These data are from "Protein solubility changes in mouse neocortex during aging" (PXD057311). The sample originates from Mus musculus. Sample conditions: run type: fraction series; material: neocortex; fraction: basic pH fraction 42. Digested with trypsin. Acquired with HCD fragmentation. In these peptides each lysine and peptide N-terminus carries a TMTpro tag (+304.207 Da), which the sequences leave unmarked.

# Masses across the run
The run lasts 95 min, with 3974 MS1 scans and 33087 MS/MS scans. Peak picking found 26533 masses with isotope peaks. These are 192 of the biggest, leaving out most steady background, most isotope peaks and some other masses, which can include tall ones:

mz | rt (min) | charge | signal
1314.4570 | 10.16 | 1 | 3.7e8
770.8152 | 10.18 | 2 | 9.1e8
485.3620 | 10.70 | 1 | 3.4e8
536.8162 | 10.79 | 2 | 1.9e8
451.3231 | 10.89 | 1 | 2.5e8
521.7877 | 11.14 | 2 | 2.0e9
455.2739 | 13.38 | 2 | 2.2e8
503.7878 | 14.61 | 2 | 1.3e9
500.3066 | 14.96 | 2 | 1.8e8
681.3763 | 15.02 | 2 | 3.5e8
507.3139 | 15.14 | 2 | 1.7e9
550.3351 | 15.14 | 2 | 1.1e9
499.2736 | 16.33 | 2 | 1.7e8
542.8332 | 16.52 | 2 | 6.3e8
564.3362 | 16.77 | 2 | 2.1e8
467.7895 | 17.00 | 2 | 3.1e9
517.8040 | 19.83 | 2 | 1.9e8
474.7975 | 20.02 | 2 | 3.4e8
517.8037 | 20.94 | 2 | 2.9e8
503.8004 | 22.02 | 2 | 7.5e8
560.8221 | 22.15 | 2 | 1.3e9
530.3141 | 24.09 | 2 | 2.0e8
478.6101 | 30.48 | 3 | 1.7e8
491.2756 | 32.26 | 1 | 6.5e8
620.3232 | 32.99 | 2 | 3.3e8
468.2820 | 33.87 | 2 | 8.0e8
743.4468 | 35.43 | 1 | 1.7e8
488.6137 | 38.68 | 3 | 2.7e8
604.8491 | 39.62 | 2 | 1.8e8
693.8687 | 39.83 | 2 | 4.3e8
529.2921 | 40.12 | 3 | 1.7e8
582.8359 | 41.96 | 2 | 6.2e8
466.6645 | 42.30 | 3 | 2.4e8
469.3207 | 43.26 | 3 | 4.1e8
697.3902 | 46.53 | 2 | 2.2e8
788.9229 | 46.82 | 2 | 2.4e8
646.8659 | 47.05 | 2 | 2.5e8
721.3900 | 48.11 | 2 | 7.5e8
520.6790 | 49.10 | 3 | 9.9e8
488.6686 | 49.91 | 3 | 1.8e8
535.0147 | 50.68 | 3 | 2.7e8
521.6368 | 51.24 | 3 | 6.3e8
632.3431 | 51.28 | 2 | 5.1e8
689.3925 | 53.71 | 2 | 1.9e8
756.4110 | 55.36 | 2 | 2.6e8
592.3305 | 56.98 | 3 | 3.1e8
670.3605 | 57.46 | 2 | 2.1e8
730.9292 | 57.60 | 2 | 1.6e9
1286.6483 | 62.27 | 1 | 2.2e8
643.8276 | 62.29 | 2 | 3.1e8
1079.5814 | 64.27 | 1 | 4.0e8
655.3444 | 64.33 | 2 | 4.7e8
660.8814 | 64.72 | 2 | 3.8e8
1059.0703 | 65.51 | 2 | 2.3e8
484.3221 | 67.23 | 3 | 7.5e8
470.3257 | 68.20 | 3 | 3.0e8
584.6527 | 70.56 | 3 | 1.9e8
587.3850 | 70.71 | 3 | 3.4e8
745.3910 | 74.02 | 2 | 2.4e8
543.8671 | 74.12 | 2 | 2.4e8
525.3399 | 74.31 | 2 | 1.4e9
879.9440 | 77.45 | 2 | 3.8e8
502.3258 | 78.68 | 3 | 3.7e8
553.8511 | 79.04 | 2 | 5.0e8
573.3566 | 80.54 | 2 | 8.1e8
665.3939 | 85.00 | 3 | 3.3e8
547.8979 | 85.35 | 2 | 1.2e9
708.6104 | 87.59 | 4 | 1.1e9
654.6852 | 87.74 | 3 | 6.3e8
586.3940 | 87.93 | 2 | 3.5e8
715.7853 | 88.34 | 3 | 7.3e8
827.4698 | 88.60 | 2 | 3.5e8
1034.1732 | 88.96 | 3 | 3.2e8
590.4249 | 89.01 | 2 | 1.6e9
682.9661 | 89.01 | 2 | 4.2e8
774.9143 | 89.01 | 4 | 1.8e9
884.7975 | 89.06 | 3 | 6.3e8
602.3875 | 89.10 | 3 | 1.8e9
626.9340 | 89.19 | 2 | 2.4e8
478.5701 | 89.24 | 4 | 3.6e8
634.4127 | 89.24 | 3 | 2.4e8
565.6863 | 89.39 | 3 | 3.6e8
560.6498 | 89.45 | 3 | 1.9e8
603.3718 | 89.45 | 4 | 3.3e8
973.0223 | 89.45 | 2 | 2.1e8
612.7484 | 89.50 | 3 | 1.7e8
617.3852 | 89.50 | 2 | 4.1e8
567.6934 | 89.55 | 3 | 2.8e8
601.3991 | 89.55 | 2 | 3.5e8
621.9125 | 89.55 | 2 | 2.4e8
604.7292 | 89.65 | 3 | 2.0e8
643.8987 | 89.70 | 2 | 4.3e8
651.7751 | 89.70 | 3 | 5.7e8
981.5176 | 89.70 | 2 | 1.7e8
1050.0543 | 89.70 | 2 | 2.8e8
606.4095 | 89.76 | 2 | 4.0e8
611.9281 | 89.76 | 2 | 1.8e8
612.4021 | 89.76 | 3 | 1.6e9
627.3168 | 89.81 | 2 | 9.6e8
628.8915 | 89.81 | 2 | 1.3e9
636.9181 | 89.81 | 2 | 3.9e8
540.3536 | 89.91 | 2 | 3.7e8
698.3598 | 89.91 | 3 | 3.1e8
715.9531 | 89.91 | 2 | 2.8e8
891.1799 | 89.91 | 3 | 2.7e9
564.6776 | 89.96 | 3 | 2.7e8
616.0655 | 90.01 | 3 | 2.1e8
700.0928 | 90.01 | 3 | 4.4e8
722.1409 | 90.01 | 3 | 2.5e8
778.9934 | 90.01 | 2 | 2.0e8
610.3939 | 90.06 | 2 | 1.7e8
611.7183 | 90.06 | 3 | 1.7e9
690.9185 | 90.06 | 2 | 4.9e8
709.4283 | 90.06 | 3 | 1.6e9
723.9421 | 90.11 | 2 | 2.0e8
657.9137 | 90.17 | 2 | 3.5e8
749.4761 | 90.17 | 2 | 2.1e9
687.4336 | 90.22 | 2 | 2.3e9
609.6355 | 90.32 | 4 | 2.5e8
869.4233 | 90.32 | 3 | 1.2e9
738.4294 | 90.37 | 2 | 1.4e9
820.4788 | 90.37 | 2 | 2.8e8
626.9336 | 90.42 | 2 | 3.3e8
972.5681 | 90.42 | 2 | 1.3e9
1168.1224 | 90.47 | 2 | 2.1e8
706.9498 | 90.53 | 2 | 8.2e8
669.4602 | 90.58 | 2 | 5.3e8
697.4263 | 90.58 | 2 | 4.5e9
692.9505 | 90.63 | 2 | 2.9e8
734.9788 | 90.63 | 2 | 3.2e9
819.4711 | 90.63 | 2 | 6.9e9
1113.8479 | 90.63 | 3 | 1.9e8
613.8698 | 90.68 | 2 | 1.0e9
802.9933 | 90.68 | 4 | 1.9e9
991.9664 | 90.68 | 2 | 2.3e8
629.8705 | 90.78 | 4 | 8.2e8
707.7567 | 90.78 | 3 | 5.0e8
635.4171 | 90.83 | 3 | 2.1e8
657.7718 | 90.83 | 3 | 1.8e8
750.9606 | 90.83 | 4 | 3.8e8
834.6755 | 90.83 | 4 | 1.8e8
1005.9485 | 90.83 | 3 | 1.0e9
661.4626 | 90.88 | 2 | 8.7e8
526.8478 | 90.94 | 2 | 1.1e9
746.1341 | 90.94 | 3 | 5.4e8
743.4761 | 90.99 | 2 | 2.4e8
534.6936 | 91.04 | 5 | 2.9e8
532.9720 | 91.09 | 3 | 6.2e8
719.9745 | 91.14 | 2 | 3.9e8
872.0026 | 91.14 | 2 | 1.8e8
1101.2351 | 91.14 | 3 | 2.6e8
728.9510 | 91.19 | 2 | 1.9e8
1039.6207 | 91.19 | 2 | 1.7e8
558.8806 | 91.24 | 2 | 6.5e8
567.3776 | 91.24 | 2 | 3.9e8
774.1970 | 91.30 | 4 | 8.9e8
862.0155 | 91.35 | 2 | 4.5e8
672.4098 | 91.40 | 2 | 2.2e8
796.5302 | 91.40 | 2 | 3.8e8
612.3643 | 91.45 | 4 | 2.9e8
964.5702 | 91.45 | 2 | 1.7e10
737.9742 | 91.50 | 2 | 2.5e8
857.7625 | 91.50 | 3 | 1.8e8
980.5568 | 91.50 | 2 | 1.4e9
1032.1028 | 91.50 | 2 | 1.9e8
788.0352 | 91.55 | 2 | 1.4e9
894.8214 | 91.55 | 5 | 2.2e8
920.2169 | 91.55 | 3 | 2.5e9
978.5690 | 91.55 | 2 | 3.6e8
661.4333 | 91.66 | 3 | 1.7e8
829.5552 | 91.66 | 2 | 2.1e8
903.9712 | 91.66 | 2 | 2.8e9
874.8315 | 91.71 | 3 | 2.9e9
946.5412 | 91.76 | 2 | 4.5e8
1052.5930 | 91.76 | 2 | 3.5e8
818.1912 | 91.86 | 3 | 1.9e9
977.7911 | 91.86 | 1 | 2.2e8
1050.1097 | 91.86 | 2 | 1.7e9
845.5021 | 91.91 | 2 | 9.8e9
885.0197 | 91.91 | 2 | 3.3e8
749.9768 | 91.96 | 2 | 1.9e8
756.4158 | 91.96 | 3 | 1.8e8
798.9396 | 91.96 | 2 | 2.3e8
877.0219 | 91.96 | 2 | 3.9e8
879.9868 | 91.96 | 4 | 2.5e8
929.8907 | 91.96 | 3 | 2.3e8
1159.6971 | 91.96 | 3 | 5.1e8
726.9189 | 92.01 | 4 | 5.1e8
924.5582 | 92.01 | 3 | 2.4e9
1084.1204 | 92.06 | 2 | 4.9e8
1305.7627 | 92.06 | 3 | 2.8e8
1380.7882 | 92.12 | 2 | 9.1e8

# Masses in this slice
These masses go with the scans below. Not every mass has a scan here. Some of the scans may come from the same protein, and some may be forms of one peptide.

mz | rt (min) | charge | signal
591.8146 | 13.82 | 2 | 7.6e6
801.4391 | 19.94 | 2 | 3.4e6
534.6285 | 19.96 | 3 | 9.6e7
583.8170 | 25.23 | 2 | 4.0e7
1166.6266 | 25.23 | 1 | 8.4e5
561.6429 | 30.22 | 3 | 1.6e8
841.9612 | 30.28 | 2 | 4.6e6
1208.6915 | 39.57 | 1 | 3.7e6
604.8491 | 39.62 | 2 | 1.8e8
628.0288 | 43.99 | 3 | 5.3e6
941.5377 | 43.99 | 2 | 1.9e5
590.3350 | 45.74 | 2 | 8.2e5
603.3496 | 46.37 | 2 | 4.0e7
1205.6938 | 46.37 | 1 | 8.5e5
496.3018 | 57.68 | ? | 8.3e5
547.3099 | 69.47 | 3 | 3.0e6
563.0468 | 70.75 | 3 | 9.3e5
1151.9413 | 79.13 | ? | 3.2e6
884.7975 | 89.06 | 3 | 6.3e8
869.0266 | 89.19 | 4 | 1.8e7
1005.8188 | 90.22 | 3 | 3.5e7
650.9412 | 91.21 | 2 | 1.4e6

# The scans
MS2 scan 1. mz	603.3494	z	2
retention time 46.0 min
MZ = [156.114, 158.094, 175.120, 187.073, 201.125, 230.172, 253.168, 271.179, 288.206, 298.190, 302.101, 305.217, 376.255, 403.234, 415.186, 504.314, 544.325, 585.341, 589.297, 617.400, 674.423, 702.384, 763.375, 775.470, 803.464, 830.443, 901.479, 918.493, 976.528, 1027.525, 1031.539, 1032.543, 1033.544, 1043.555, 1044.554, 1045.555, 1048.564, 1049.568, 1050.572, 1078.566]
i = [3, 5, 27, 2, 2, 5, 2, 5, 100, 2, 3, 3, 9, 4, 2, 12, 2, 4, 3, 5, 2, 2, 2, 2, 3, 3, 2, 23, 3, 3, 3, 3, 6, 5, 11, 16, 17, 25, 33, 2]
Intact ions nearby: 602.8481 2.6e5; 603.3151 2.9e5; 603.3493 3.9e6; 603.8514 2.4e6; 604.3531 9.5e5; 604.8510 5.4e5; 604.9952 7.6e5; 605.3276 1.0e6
Assignment: AQLGEDIR
Probability: 99%
Protein: TFG protein (Tfg, Q9Z1A1)
Matched peaks:
| m/z | ion |
|---|---|
| 288.206 | y2 |
| 175.120 | y1 |
| 918.493 | b6 |
| 504.314 | b2 |
| 376.255 | b1 |
| 617.400 | b3 |
| 271.179 | y2-NH3 |
| 158.094 | y1-NH3 |
| 403.234 | y3 |
| 803.464 | b5 |
| 830.443 | y7 |
| 305.217 | tag ion |
| 302.101 | GED internal |
| 589.297 | y5 |
| 415.186 | LGED internal |
| 674.423 | b4 |
| 775.470 | a5 |
| 187.073 | GE internal |
| 702.384 | y6 |

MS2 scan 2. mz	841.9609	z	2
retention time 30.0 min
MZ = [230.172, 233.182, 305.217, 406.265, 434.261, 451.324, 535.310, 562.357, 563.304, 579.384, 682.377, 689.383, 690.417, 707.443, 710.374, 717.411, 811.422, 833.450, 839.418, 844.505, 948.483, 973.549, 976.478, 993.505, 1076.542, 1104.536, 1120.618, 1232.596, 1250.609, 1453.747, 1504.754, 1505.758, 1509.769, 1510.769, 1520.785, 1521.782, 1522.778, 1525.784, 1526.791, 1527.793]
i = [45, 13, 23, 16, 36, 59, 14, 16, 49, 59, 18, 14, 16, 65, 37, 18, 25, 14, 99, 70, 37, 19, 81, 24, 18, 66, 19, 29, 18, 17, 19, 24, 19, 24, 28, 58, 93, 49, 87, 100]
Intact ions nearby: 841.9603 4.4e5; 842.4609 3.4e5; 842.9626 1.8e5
Assignment: EEFEHQQK
Probability: 99%
Protein: Heat shock cognate 71 kDa protein (Hspa8, P63017)
Matched peaks:
| m/z | ion |
|---|---|
| 839.418 | b4 |
| 976.478 | b5 |
| 844.505 | y4 |
| 1104.536 | b6 |
| 707.443 | y3 |
| 451.324 | y1 |
| 579.384 | y2 |
| 563.304 | b2 |
| 710.374 | b3 |
| 948.483 | a5 |
| 434.261 | b1 |
| 1232.596 | b7 |
| 811.422 | a4 |
| 305.217 | tag ion |
| 973.549 | y5 |
| 1120.618 | y6 |
| 682.377 | a3 |
| 1076.542 | a6 |
| 562.357 | y2-NH3 |
| 690.417 | y3-NH3 |
| 406.265 | a1 |
| 535.310 | a2 |
| 833.450 | p-NH3²⁺ |

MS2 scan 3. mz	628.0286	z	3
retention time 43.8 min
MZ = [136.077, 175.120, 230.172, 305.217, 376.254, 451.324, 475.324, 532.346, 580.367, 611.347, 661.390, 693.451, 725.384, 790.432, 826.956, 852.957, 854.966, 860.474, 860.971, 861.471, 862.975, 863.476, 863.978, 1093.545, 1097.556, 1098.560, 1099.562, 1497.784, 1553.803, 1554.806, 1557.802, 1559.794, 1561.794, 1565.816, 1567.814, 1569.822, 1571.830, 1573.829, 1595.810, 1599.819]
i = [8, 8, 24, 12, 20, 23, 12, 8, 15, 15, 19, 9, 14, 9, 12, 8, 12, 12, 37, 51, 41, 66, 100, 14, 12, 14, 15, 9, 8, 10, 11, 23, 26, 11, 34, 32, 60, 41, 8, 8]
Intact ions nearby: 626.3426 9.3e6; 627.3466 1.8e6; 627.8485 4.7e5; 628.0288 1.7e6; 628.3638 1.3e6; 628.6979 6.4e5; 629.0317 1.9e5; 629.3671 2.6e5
Assignment: AVGEERENLEK
Probability: 99%
Protein: Coiled-coil domain-containing protein 91 (Ccdc91, Q9D8L5)
Matched peaks:
| m/z | ion |
|---|---|
| 451.324 | y1 |
| 376.254 | b1 |
| 661.390 | b4 |
| 611.347 | y7²⁺ |
| 580.367 | y2 |
| 305.217 | tag ion |
| 475.324 | b2 |
| 790.432 | b5 |
| 693.451 | y3 |
| 532.346 | b3 |

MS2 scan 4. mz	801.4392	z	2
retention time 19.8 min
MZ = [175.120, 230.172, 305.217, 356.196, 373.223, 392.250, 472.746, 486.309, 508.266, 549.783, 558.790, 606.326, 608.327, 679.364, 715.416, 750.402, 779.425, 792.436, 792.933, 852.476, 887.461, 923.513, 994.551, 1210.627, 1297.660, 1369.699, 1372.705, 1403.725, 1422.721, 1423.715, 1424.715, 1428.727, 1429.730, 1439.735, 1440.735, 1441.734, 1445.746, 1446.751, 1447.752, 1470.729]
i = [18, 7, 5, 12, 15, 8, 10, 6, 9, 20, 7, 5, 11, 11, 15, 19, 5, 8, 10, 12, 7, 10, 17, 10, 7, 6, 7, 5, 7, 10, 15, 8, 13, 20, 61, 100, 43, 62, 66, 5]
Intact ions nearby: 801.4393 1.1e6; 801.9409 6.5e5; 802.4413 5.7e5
Assignment: SSEAAHGATLPTR
Probability: 99%
Protein: Spectrin beta chain (Sptbn2, Q68FG2)
Matched peaks:
| m/z | ion |
|---|---|
| 549.783 | b9-H2O²⁺ |
| 750.402 | b5 |
| 175.120 | y1 |
| 994.551 | y10 |
| 373.223 | y3 |
| 715.416 | y7 |
| 852.476 | y8 |
| 356.196 | y3-NH3 |
| 679.364 | b4 |
| 608.327 | b3 |
| 923.513 | y9 |
| 1210.627 | y12 |
| 792.933 | p-NH3²⁺ |
| 472.746 | b7²⁺ |
| 508.266 | b8²⁺ |
| 792.436 | p-H2O²⁺ |
| 392.250 | b1 |
| 558.790 | b9²⁺ |
| 887.461 | b6 |
| 486.309 | y4 |
| 606.326 | b10-H2O²⁺ |
| 305.217 | tag ion |

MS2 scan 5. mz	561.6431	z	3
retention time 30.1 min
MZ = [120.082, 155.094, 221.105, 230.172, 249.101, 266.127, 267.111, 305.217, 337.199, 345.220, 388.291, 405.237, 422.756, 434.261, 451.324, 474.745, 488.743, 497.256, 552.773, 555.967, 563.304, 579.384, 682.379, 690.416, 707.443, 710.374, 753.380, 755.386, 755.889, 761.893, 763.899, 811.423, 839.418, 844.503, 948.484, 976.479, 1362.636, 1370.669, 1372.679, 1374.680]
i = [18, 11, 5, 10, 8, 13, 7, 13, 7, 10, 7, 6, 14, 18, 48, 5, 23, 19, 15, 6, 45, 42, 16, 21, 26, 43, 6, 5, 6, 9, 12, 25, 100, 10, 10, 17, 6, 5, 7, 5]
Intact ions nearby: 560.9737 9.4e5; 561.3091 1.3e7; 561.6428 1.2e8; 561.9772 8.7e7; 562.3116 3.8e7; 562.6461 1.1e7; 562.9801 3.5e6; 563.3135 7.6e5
Same neutral mass as scan 2, in a different charge state and at about the same time. The peaks in common include scan 2's b2, b3, b4, b5, y1, y2, y3 and y4.
Assignment: EEFEHQQK
Probability: 99%
Protein: Heat shock cognate 71 kDa protein (Hspa8, P63017)
Matched peaks:
| m/z | ion |
|---|---|
| 839.418 | b4 |
| 451.324 | y1 |
| 563.304 | b2 |
| 710.374 | b3 |
| 579.384 | y2 |
| 707.443 | y3 |
| 811.423 | a4 |
| 488.743 | b5²⁺ |
| 690.416 | y3-NH3 |
| 434.261 | b1 |
| 120.082 | imm F |
| 976.479 | b5 |
| 682.379 | a3 |
| 552.773 | b6²⁺ |
| 422.756 | y4²⁺ |
| 305.217 | tag ion |
| 266.127 | HQ internal |
| 844.503 | y4 |
| 948.484 | a5 |
| 249.101 | EH-H2O internal |
| 267.111 | EH internal |
| 555.967 | p-NH3³⁺ |

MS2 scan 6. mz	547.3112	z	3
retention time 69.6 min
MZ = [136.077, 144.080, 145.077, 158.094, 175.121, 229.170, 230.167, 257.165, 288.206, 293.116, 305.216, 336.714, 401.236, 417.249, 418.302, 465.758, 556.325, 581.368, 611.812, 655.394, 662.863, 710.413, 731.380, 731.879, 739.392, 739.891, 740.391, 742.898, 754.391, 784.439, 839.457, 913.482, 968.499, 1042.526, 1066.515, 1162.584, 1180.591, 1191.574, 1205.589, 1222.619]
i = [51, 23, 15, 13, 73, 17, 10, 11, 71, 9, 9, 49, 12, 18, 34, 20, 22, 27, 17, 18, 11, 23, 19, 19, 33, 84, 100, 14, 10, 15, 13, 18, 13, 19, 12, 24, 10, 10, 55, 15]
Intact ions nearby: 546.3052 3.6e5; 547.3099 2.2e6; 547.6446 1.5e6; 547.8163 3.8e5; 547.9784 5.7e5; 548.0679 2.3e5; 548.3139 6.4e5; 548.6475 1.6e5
Assignment: IYEEEVRELR
Probability: 99%
Protein: Glial fibrillary acidic protein (Gfap, P03995)
Matched peaks:
| m/z | ion |
|---|---|
| 175.121 | y1 |
| 288.206 | y2 |
| 1205.589 | y9-NH3 |
| 136.077 | imm Y |
| 336.714 | y5²⁺ |
| 418.302 | b1 |
| 581.368 | b2 |
| 710.413 | b3 |
| 556.325 | y4-NH3 |
| 465.758 | y7²⁺ |
| 1042.526 | y8-NH3 |
| 913.482 | y7-NH3 |
| 417.249 | y3 |
| 655.394 | y5-NH3 |
| 611.812 | y9²⁺ |
| 784.439 | y6-NH3 |
| 1222.619 | y9 |
| 839.457 | b4 |
| 158.094 | y1-NH3 |
| 968.499 | b5 |
| 401.236 | y6²⁺ |
| 305.216 | tag ion |
| 293.116 | YE internal |

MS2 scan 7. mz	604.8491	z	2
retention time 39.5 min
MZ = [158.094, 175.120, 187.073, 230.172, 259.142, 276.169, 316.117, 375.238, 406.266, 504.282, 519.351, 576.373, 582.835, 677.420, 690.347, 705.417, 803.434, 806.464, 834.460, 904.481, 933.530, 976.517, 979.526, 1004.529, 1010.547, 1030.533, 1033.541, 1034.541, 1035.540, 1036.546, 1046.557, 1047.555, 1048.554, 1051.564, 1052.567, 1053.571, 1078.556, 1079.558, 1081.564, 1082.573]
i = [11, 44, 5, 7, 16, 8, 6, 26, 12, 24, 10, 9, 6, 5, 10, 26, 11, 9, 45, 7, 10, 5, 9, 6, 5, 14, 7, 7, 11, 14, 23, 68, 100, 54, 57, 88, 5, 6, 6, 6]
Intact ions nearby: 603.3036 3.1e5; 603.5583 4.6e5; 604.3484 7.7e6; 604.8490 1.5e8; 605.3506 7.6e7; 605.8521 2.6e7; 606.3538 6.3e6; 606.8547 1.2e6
Assignment: TLGEEVTR
Probability: 99%
Protein: Spectrin beta chain (Sptbn2, Q68FG2)
Matched peaks:
| m/z | ion |
|---|---|
| 834.460 | b5 |
| 175.120 | y1 |
| 705.417 | b4 |
| 375.238 | y3 |
| 504.282 | y4 |
| 259.142 | y2-NH3 |
| 406.266 | b1 |
| 803.434 | y7 |
| 158.094 | y1-NH3 |
| 519.351 | b2 |
| 690.347 | y6 |
| 933.530 | b6 |
| 576.373 | b3 |
| 806.464 | a5 |
| 276.169 | y2 |
| 316.117 | GEE internal |
| 677.420 | a4 |

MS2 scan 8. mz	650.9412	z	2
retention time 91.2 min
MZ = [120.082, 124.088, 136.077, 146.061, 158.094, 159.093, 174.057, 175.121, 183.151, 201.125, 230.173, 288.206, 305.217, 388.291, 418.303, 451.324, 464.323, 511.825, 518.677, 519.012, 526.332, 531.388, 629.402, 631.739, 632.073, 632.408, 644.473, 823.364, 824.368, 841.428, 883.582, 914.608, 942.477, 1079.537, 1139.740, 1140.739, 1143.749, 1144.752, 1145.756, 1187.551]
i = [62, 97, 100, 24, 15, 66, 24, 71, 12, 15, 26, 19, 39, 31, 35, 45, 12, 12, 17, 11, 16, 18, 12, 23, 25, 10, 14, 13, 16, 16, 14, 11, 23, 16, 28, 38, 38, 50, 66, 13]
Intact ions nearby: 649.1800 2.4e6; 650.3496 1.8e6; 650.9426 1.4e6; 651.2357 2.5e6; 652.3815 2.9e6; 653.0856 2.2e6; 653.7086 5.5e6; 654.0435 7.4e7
Assignment: LLIQAAIVR
Probability: 90%
Protein: Cullin-1 (Cul1, Q9WTX6)
Matched peaks:
| m/z | ion |
|---|---|
| 175.121 | y1 |
| 305.217 | tag ion |
| 418.303 | b1 |
| 531.388 | b2 |
| 158.094 | y1-NH3 |
| 883.582 | y8 |
| 644.473 | b3 |
| 914.608 | b6 |

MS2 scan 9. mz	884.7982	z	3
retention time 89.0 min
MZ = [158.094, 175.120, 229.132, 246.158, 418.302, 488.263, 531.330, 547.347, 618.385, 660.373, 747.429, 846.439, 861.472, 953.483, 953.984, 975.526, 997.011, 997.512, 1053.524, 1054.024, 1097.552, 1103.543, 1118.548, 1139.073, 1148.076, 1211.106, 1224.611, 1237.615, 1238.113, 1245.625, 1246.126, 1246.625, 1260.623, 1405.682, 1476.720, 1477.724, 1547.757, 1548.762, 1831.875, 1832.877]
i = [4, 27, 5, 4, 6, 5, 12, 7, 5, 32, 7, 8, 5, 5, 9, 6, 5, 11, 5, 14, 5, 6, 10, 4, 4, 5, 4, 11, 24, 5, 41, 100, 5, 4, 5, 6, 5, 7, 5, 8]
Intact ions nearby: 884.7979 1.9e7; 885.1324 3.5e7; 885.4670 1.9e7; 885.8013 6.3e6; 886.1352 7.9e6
Assignment: LEAENNLAAYRQEADEATLAR
Probability: 99%
Protein: Glial fibrillary acidic protein (Gfap, P03995)
Matched peaks:
| m/z | ion |
|---|---|
| 660.373 | y6 |
| 175.120 | y1 |
| 531.330 | y5 |
| 997.512 | b15²⁺ isotope |
| 953.984 | y17²⁺ isotope |
| 846.439 | y8 |
| 747.429 | b4 |
| 547.347 | b2 |
| 1548.762 | y14-NH3 isotope |
| 418.302 | b1 |
| 1103.543 | y10 |
| 1477.724 | y13-NH3 isotope |
| 1053.524 | y19²⁺ |
| 997.011 | b15²⁺ |
| 1547.757 | y14-NH3 |
| 618.385 | b3 |
| 861.472 | b5 |
| 953.483 | y17²⁺ |
| 1476.720 | y13-NH3 |
| 229.132 | y2-NH3 |
| 1405.682 | y12-NH3 |
| 246.158 | y2 |
| 158.094 | y1-NH3 |

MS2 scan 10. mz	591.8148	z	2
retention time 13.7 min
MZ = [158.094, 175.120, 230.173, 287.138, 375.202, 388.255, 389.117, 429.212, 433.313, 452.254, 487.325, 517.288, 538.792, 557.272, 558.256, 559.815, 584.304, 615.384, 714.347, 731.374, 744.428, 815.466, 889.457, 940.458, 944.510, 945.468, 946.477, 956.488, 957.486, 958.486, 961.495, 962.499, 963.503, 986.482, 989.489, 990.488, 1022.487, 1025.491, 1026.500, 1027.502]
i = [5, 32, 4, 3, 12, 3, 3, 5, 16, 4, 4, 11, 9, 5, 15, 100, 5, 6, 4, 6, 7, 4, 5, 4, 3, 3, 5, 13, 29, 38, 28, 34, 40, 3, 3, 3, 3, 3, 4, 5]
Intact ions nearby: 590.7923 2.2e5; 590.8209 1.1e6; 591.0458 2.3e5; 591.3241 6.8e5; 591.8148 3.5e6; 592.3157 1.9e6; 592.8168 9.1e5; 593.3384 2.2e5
Assignment: M(ox)VQEAER
Probability: 90%
Protein: Heat shock-related 70 kDa protein 2 (Hspa2, P17156) (or a close relative)
Matched peaks:
| m/z | ion |
|---|---|
| 175.120 | y1 |
| 375.202 | y3 |
| 731.374 | y6 |
| 158.094 | y1-NH3 |
| 714.347 | y6-NH3 |
| 452.254 | b1 |
| 990.488 | b6-H2O |
| 287.138 | y2-NH3 |

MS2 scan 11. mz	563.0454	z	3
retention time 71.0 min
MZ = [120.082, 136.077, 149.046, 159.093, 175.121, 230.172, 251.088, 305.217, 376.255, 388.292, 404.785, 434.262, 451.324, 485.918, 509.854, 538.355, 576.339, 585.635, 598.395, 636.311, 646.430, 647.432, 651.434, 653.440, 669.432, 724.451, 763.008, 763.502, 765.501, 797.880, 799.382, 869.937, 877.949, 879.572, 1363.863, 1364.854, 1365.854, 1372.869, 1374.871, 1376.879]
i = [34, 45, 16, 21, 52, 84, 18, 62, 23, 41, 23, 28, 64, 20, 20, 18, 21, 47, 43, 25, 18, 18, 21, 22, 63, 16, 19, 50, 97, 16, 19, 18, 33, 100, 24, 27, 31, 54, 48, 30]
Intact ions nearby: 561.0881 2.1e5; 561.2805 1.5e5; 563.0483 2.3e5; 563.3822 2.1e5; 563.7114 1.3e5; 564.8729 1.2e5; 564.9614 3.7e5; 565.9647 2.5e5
Assignment: AKPIAFK
Probability: 99%
Protein: Interferon gamma inducible protein 47 (Ifi47, Q99M59)
Matched peaks:
| m/z | ion |
|---|---|
| 879.572 | y5 |
| 451.324 | y1 |
| 669.432 | y3 |
| 305.217 | tag ion |
| 598.395 | y2 |
| 120.082 | imm F |
| 404.785 | b2²⁺ |
| 376.255 | b1 |
| 509.854 | b4²⁺ |

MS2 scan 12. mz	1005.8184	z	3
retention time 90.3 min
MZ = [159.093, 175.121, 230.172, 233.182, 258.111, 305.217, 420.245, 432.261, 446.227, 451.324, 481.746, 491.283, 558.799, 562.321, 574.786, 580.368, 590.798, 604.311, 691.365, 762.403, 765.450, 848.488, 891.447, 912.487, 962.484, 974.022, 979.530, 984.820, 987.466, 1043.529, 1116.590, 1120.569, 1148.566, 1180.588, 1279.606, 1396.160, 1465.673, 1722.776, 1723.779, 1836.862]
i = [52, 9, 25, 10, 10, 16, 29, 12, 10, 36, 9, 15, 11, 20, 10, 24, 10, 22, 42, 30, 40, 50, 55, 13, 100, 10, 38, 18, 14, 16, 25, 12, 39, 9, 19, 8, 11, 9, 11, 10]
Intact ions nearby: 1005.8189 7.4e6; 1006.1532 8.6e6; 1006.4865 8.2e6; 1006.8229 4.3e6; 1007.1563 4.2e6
Assignment: DAAEAEAWMGEQELHMM(ox)GQEK
Probability: 98%
Protein: Spectrin beta chain (Sptbn2, Q68FG2)
Matched peaks:
| m/z | ion |
|---|---|
| 962.484 | b7 |
| 891.447 | b6 |
| 159.093 | imm W |
| 848.488 | y5-CH4SO |
| 691.365 | b4 |
| 765.450 | y4 |
| 1148.566 | b8 |
| 979.530 | y6-CH4SO |
| 451.324 | y1 |
| 762.403 | b5 |
| 420.245 | b1 |
| 1116.590 | y7-CH4SO |
| 580.368 | y2 |
| 562.321 | b3 |
| 1279.606 | b9 |
| 1043.529 | y6 |
| 305.217 | tag ion |
| 491.283 | b2 |
| 912.487 | y5 |
| 1120.569 | a8 |
| 1465.673 | b11 |
| 1723.779 | b13 isotope |
| 558.799 | y7-CH4SO²⁺ |
| 590.798 | y7²⁺ |
| 258.111 | EQ internal |
| 1180.588 | y7 |
| 1722.776 | b13 |

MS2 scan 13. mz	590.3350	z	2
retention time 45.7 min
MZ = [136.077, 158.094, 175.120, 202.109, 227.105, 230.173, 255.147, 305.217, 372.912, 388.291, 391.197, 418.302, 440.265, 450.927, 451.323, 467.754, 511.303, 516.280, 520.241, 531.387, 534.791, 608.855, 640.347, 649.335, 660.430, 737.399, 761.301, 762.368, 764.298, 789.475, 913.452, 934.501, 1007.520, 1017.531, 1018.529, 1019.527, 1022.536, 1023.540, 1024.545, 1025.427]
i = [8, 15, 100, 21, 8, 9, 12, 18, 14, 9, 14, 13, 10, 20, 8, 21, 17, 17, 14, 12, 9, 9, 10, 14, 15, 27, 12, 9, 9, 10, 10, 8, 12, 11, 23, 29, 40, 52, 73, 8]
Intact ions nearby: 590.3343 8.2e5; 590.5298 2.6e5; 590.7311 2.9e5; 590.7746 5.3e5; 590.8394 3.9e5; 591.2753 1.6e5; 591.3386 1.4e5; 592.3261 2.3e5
Assignment: LIEETDR
Probability: 80%
Protein: Bridge-like lipid transfer protein family member 2 (Bltp2, Q5SYL3), if the peptide is right
Matched peaks:
| m/z | ion |
|---|---|
| 175.120 | y1 |
| 305.217 | tag ion |
| 158.094 | y1-NH3 |
| 660.430 | b3 |
| 391.197 | y3 |
| 520.241 | y4 |
| 418.302 | b1 |
| 531.387 | b2 |
| 789.475 | b4 |
| 762.368 | y6 |

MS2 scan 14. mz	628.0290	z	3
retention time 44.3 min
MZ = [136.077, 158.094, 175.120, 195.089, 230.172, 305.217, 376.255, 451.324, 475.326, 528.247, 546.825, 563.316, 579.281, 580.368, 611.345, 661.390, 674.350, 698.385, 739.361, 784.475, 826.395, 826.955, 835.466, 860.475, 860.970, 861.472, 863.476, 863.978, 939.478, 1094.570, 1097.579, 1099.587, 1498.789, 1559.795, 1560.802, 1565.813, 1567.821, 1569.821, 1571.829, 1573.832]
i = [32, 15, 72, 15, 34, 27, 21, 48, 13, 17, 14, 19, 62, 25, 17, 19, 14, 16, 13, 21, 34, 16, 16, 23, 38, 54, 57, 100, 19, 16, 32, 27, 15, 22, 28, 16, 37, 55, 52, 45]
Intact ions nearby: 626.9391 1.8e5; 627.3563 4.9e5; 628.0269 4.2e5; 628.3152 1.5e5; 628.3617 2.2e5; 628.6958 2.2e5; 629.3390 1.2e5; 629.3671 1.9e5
The same precursor as scan 3 and at about the same time. Recurring here: scan 3's b1, b2, b4, y1, y2 and y7²⁺.
Assignment: AVGEERENLEK
Probability: 90%
Protein: Coiled-coil domain-containing protein 91 (Ccdc91, Q9D8L5)
Matched peaks:
| m/z | ion |
|---|---|
| 451.324 | y1 |
| 305.217 | tag ion |
| 580.368 | y2 |
| 376.255 | b1 |
| 661.390 | b4 |
| 611.345 | y7²⁺ |
| 546.825 | y6²⁺ |
| 475.326 | b2 |

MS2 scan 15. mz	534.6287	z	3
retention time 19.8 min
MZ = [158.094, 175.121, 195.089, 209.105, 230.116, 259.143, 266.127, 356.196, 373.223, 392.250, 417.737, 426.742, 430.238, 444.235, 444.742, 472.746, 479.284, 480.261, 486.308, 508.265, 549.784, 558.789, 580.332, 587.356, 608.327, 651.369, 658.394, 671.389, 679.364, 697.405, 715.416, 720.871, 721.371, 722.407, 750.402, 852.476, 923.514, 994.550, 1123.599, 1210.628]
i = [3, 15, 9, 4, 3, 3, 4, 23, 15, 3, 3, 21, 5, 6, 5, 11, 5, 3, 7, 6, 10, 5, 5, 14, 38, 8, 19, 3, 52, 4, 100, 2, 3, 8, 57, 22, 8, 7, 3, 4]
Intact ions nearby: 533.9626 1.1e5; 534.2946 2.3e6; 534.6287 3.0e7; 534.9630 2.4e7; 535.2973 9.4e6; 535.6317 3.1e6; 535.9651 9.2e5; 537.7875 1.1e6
The same neutral mass as scan 4, in a different charge state and at about the same time. The peaks in common include that scan's y1, y3, y4, y7, y8, y9, y10 and y12.
Assignment: SSEAAHGATLPTR
Probability: 99%
Protein: Spectrin beta chain (Sptbn2, Q68FG2)
Matched peaks:
| m/z | ion |
|---|---|
| 715.416 | y7 |
| 750.402 | b5 |
| 679.364 | b4 |
| 608.327 | b3 |
| 356.196 | y3-NH3 |
| 852.476 | y8 |
| 426.742 | y8²⁺ |
| 658.394 | y6 |
| 175.121 | y1 |
| 373.223 | y3 |
| 587.356 | y5 |
| 472.746 | b7²⁺ |
| 549.784 | b9-H2O²⁺ |
| 195.089 | HG internal |
| 651.369 | a4 |
| 722.407 | a5 |
| 923.514 | y9 |
| 486.308 | y4 |
| 994.550 | y10 |
| 508.265 | b8²⁺ |
| 444.235 | b6²⁺ |
| 580.332 | a3 |
| 558.789 | b9²⁺ |
| 479.284 | b2 |
| 1210.628 | y12 |
| 209.105 | AH internal |
| 697.405 | y7-H2O |
| 266.127 | AHG internal |
| 230.116 | GAT internal |
| 392.250 | b1 |
| 259.143 | y2-NH3 |
| 1123.599 | y11 |
| 158.094 | y1-NH3 |
| 417.737 | y8-H2O²⁺ |

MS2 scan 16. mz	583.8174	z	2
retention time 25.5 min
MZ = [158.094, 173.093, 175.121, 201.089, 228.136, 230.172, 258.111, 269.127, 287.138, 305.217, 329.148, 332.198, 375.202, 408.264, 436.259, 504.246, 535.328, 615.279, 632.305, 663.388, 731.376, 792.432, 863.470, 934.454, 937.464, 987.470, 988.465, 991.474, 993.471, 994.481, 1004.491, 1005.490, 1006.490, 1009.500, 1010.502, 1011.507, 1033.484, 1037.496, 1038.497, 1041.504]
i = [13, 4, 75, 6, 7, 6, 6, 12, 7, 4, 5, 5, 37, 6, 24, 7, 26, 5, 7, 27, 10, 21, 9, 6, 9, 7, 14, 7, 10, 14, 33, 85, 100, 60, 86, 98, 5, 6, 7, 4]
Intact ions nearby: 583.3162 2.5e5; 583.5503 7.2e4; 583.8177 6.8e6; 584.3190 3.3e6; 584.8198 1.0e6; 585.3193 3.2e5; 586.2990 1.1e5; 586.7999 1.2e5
Compared with scan 10, the neutral mass is about 15.99 Da lighter. The peaks in common include scan 10's y1, y3 and y6. Shifted by that mass: that scan's b1 to 436.259.
Assignment: MVQEAER
Probability: 99%
Protein: Heat shock-related 70 kDa protein 2 (Hspa2, P17156) (or a close relative)
Matched peaks:
| m/z | ion |
|---|---|
| 175.121 | y1 |
| 375.202 | y3 |
| 663.388 | b3 |
| 535.328 | b2 |
| 436.259 | b1 |
| 792.432 | b4 |
| 158.094 | y1-NH3 |
| 731.376 | y6 |
| 863.470 | b5 |
| 287.138 | y2-NH3 |
| 504.246 | y4 |
| 632.305 | y5 |
| 408.264 | a1 |
| 615.279 | y5-NH3 |
| 329.148 | QEA internal |
| 305.217 | tag ion |

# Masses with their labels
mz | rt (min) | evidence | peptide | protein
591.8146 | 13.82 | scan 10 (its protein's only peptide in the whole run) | M(ox)VQEAER | Hspa2 (or a close relative) (rests on one peptide)
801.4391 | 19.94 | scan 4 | SSEAAHGATLPTR | Sptbn2
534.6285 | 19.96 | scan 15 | SSEAAHGATLPTR | Sptbn2
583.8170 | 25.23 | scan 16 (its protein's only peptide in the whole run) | MVQEAER | Hspa2 (or a close relative) (rests on one peptide)
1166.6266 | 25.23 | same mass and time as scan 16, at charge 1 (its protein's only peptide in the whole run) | MVQEAER | Hspa2 (or a close relative) (rests on one peptide)
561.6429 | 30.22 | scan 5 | EEFEHQQK | Hspa8
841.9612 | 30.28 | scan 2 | EEFEHQQK | Hspa8
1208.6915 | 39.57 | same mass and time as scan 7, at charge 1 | TLGEEVTR | Sptbn2
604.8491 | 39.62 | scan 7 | TLGEEVTR | Sptbn2
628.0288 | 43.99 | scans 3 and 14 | AVGEERENLEK | Ccdc91
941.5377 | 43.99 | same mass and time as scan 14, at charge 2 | AVGEERENLEK | Ccdc91
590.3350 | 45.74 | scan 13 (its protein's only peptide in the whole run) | LIEETDR (uncertain) | Bltp2, if the peptide is right (rests on one peptide)
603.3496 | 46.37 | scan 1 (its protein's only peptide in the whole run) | AQLGEDIR | Tfg (rests on one peptide)
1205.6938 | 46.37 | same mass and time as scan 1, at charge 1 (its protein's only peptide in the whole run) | AQLGEDIR | Tfg (rests on one peptide)
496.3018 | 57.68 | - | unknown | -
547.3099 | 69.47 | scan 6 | IYEEEVRELR | Gfap
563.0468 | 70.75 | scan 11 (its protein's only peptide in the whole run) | AKPIAFK | Ifi47 (rests on one peptide)
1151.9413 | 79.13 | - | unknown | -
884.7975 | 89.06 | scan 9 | LEAENNLAAYRQEADEATLAR | Gfap
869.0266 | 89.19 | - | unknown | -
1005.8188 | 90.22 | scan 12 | DAAEAEAWMGEQELHMM(ox)GQEK | Sptbn2
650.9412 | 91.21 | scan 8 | LLIQAAIVR | Cul1

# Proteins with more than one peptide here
- Scans 4, 7, 12 and 15: 3 peptides of Spectrin beta chain (Sptbn2, Q68FG2). These scans cover residues 1126-1133, 1596-1616 and 2199-2211 of its 2388 residues.
- Scans 6 and 9: 2 peptides of Glial fibrillary acidic protein (Gfap, P03995). These scans cover residues 160-180 and 200-209 of its 430 residues.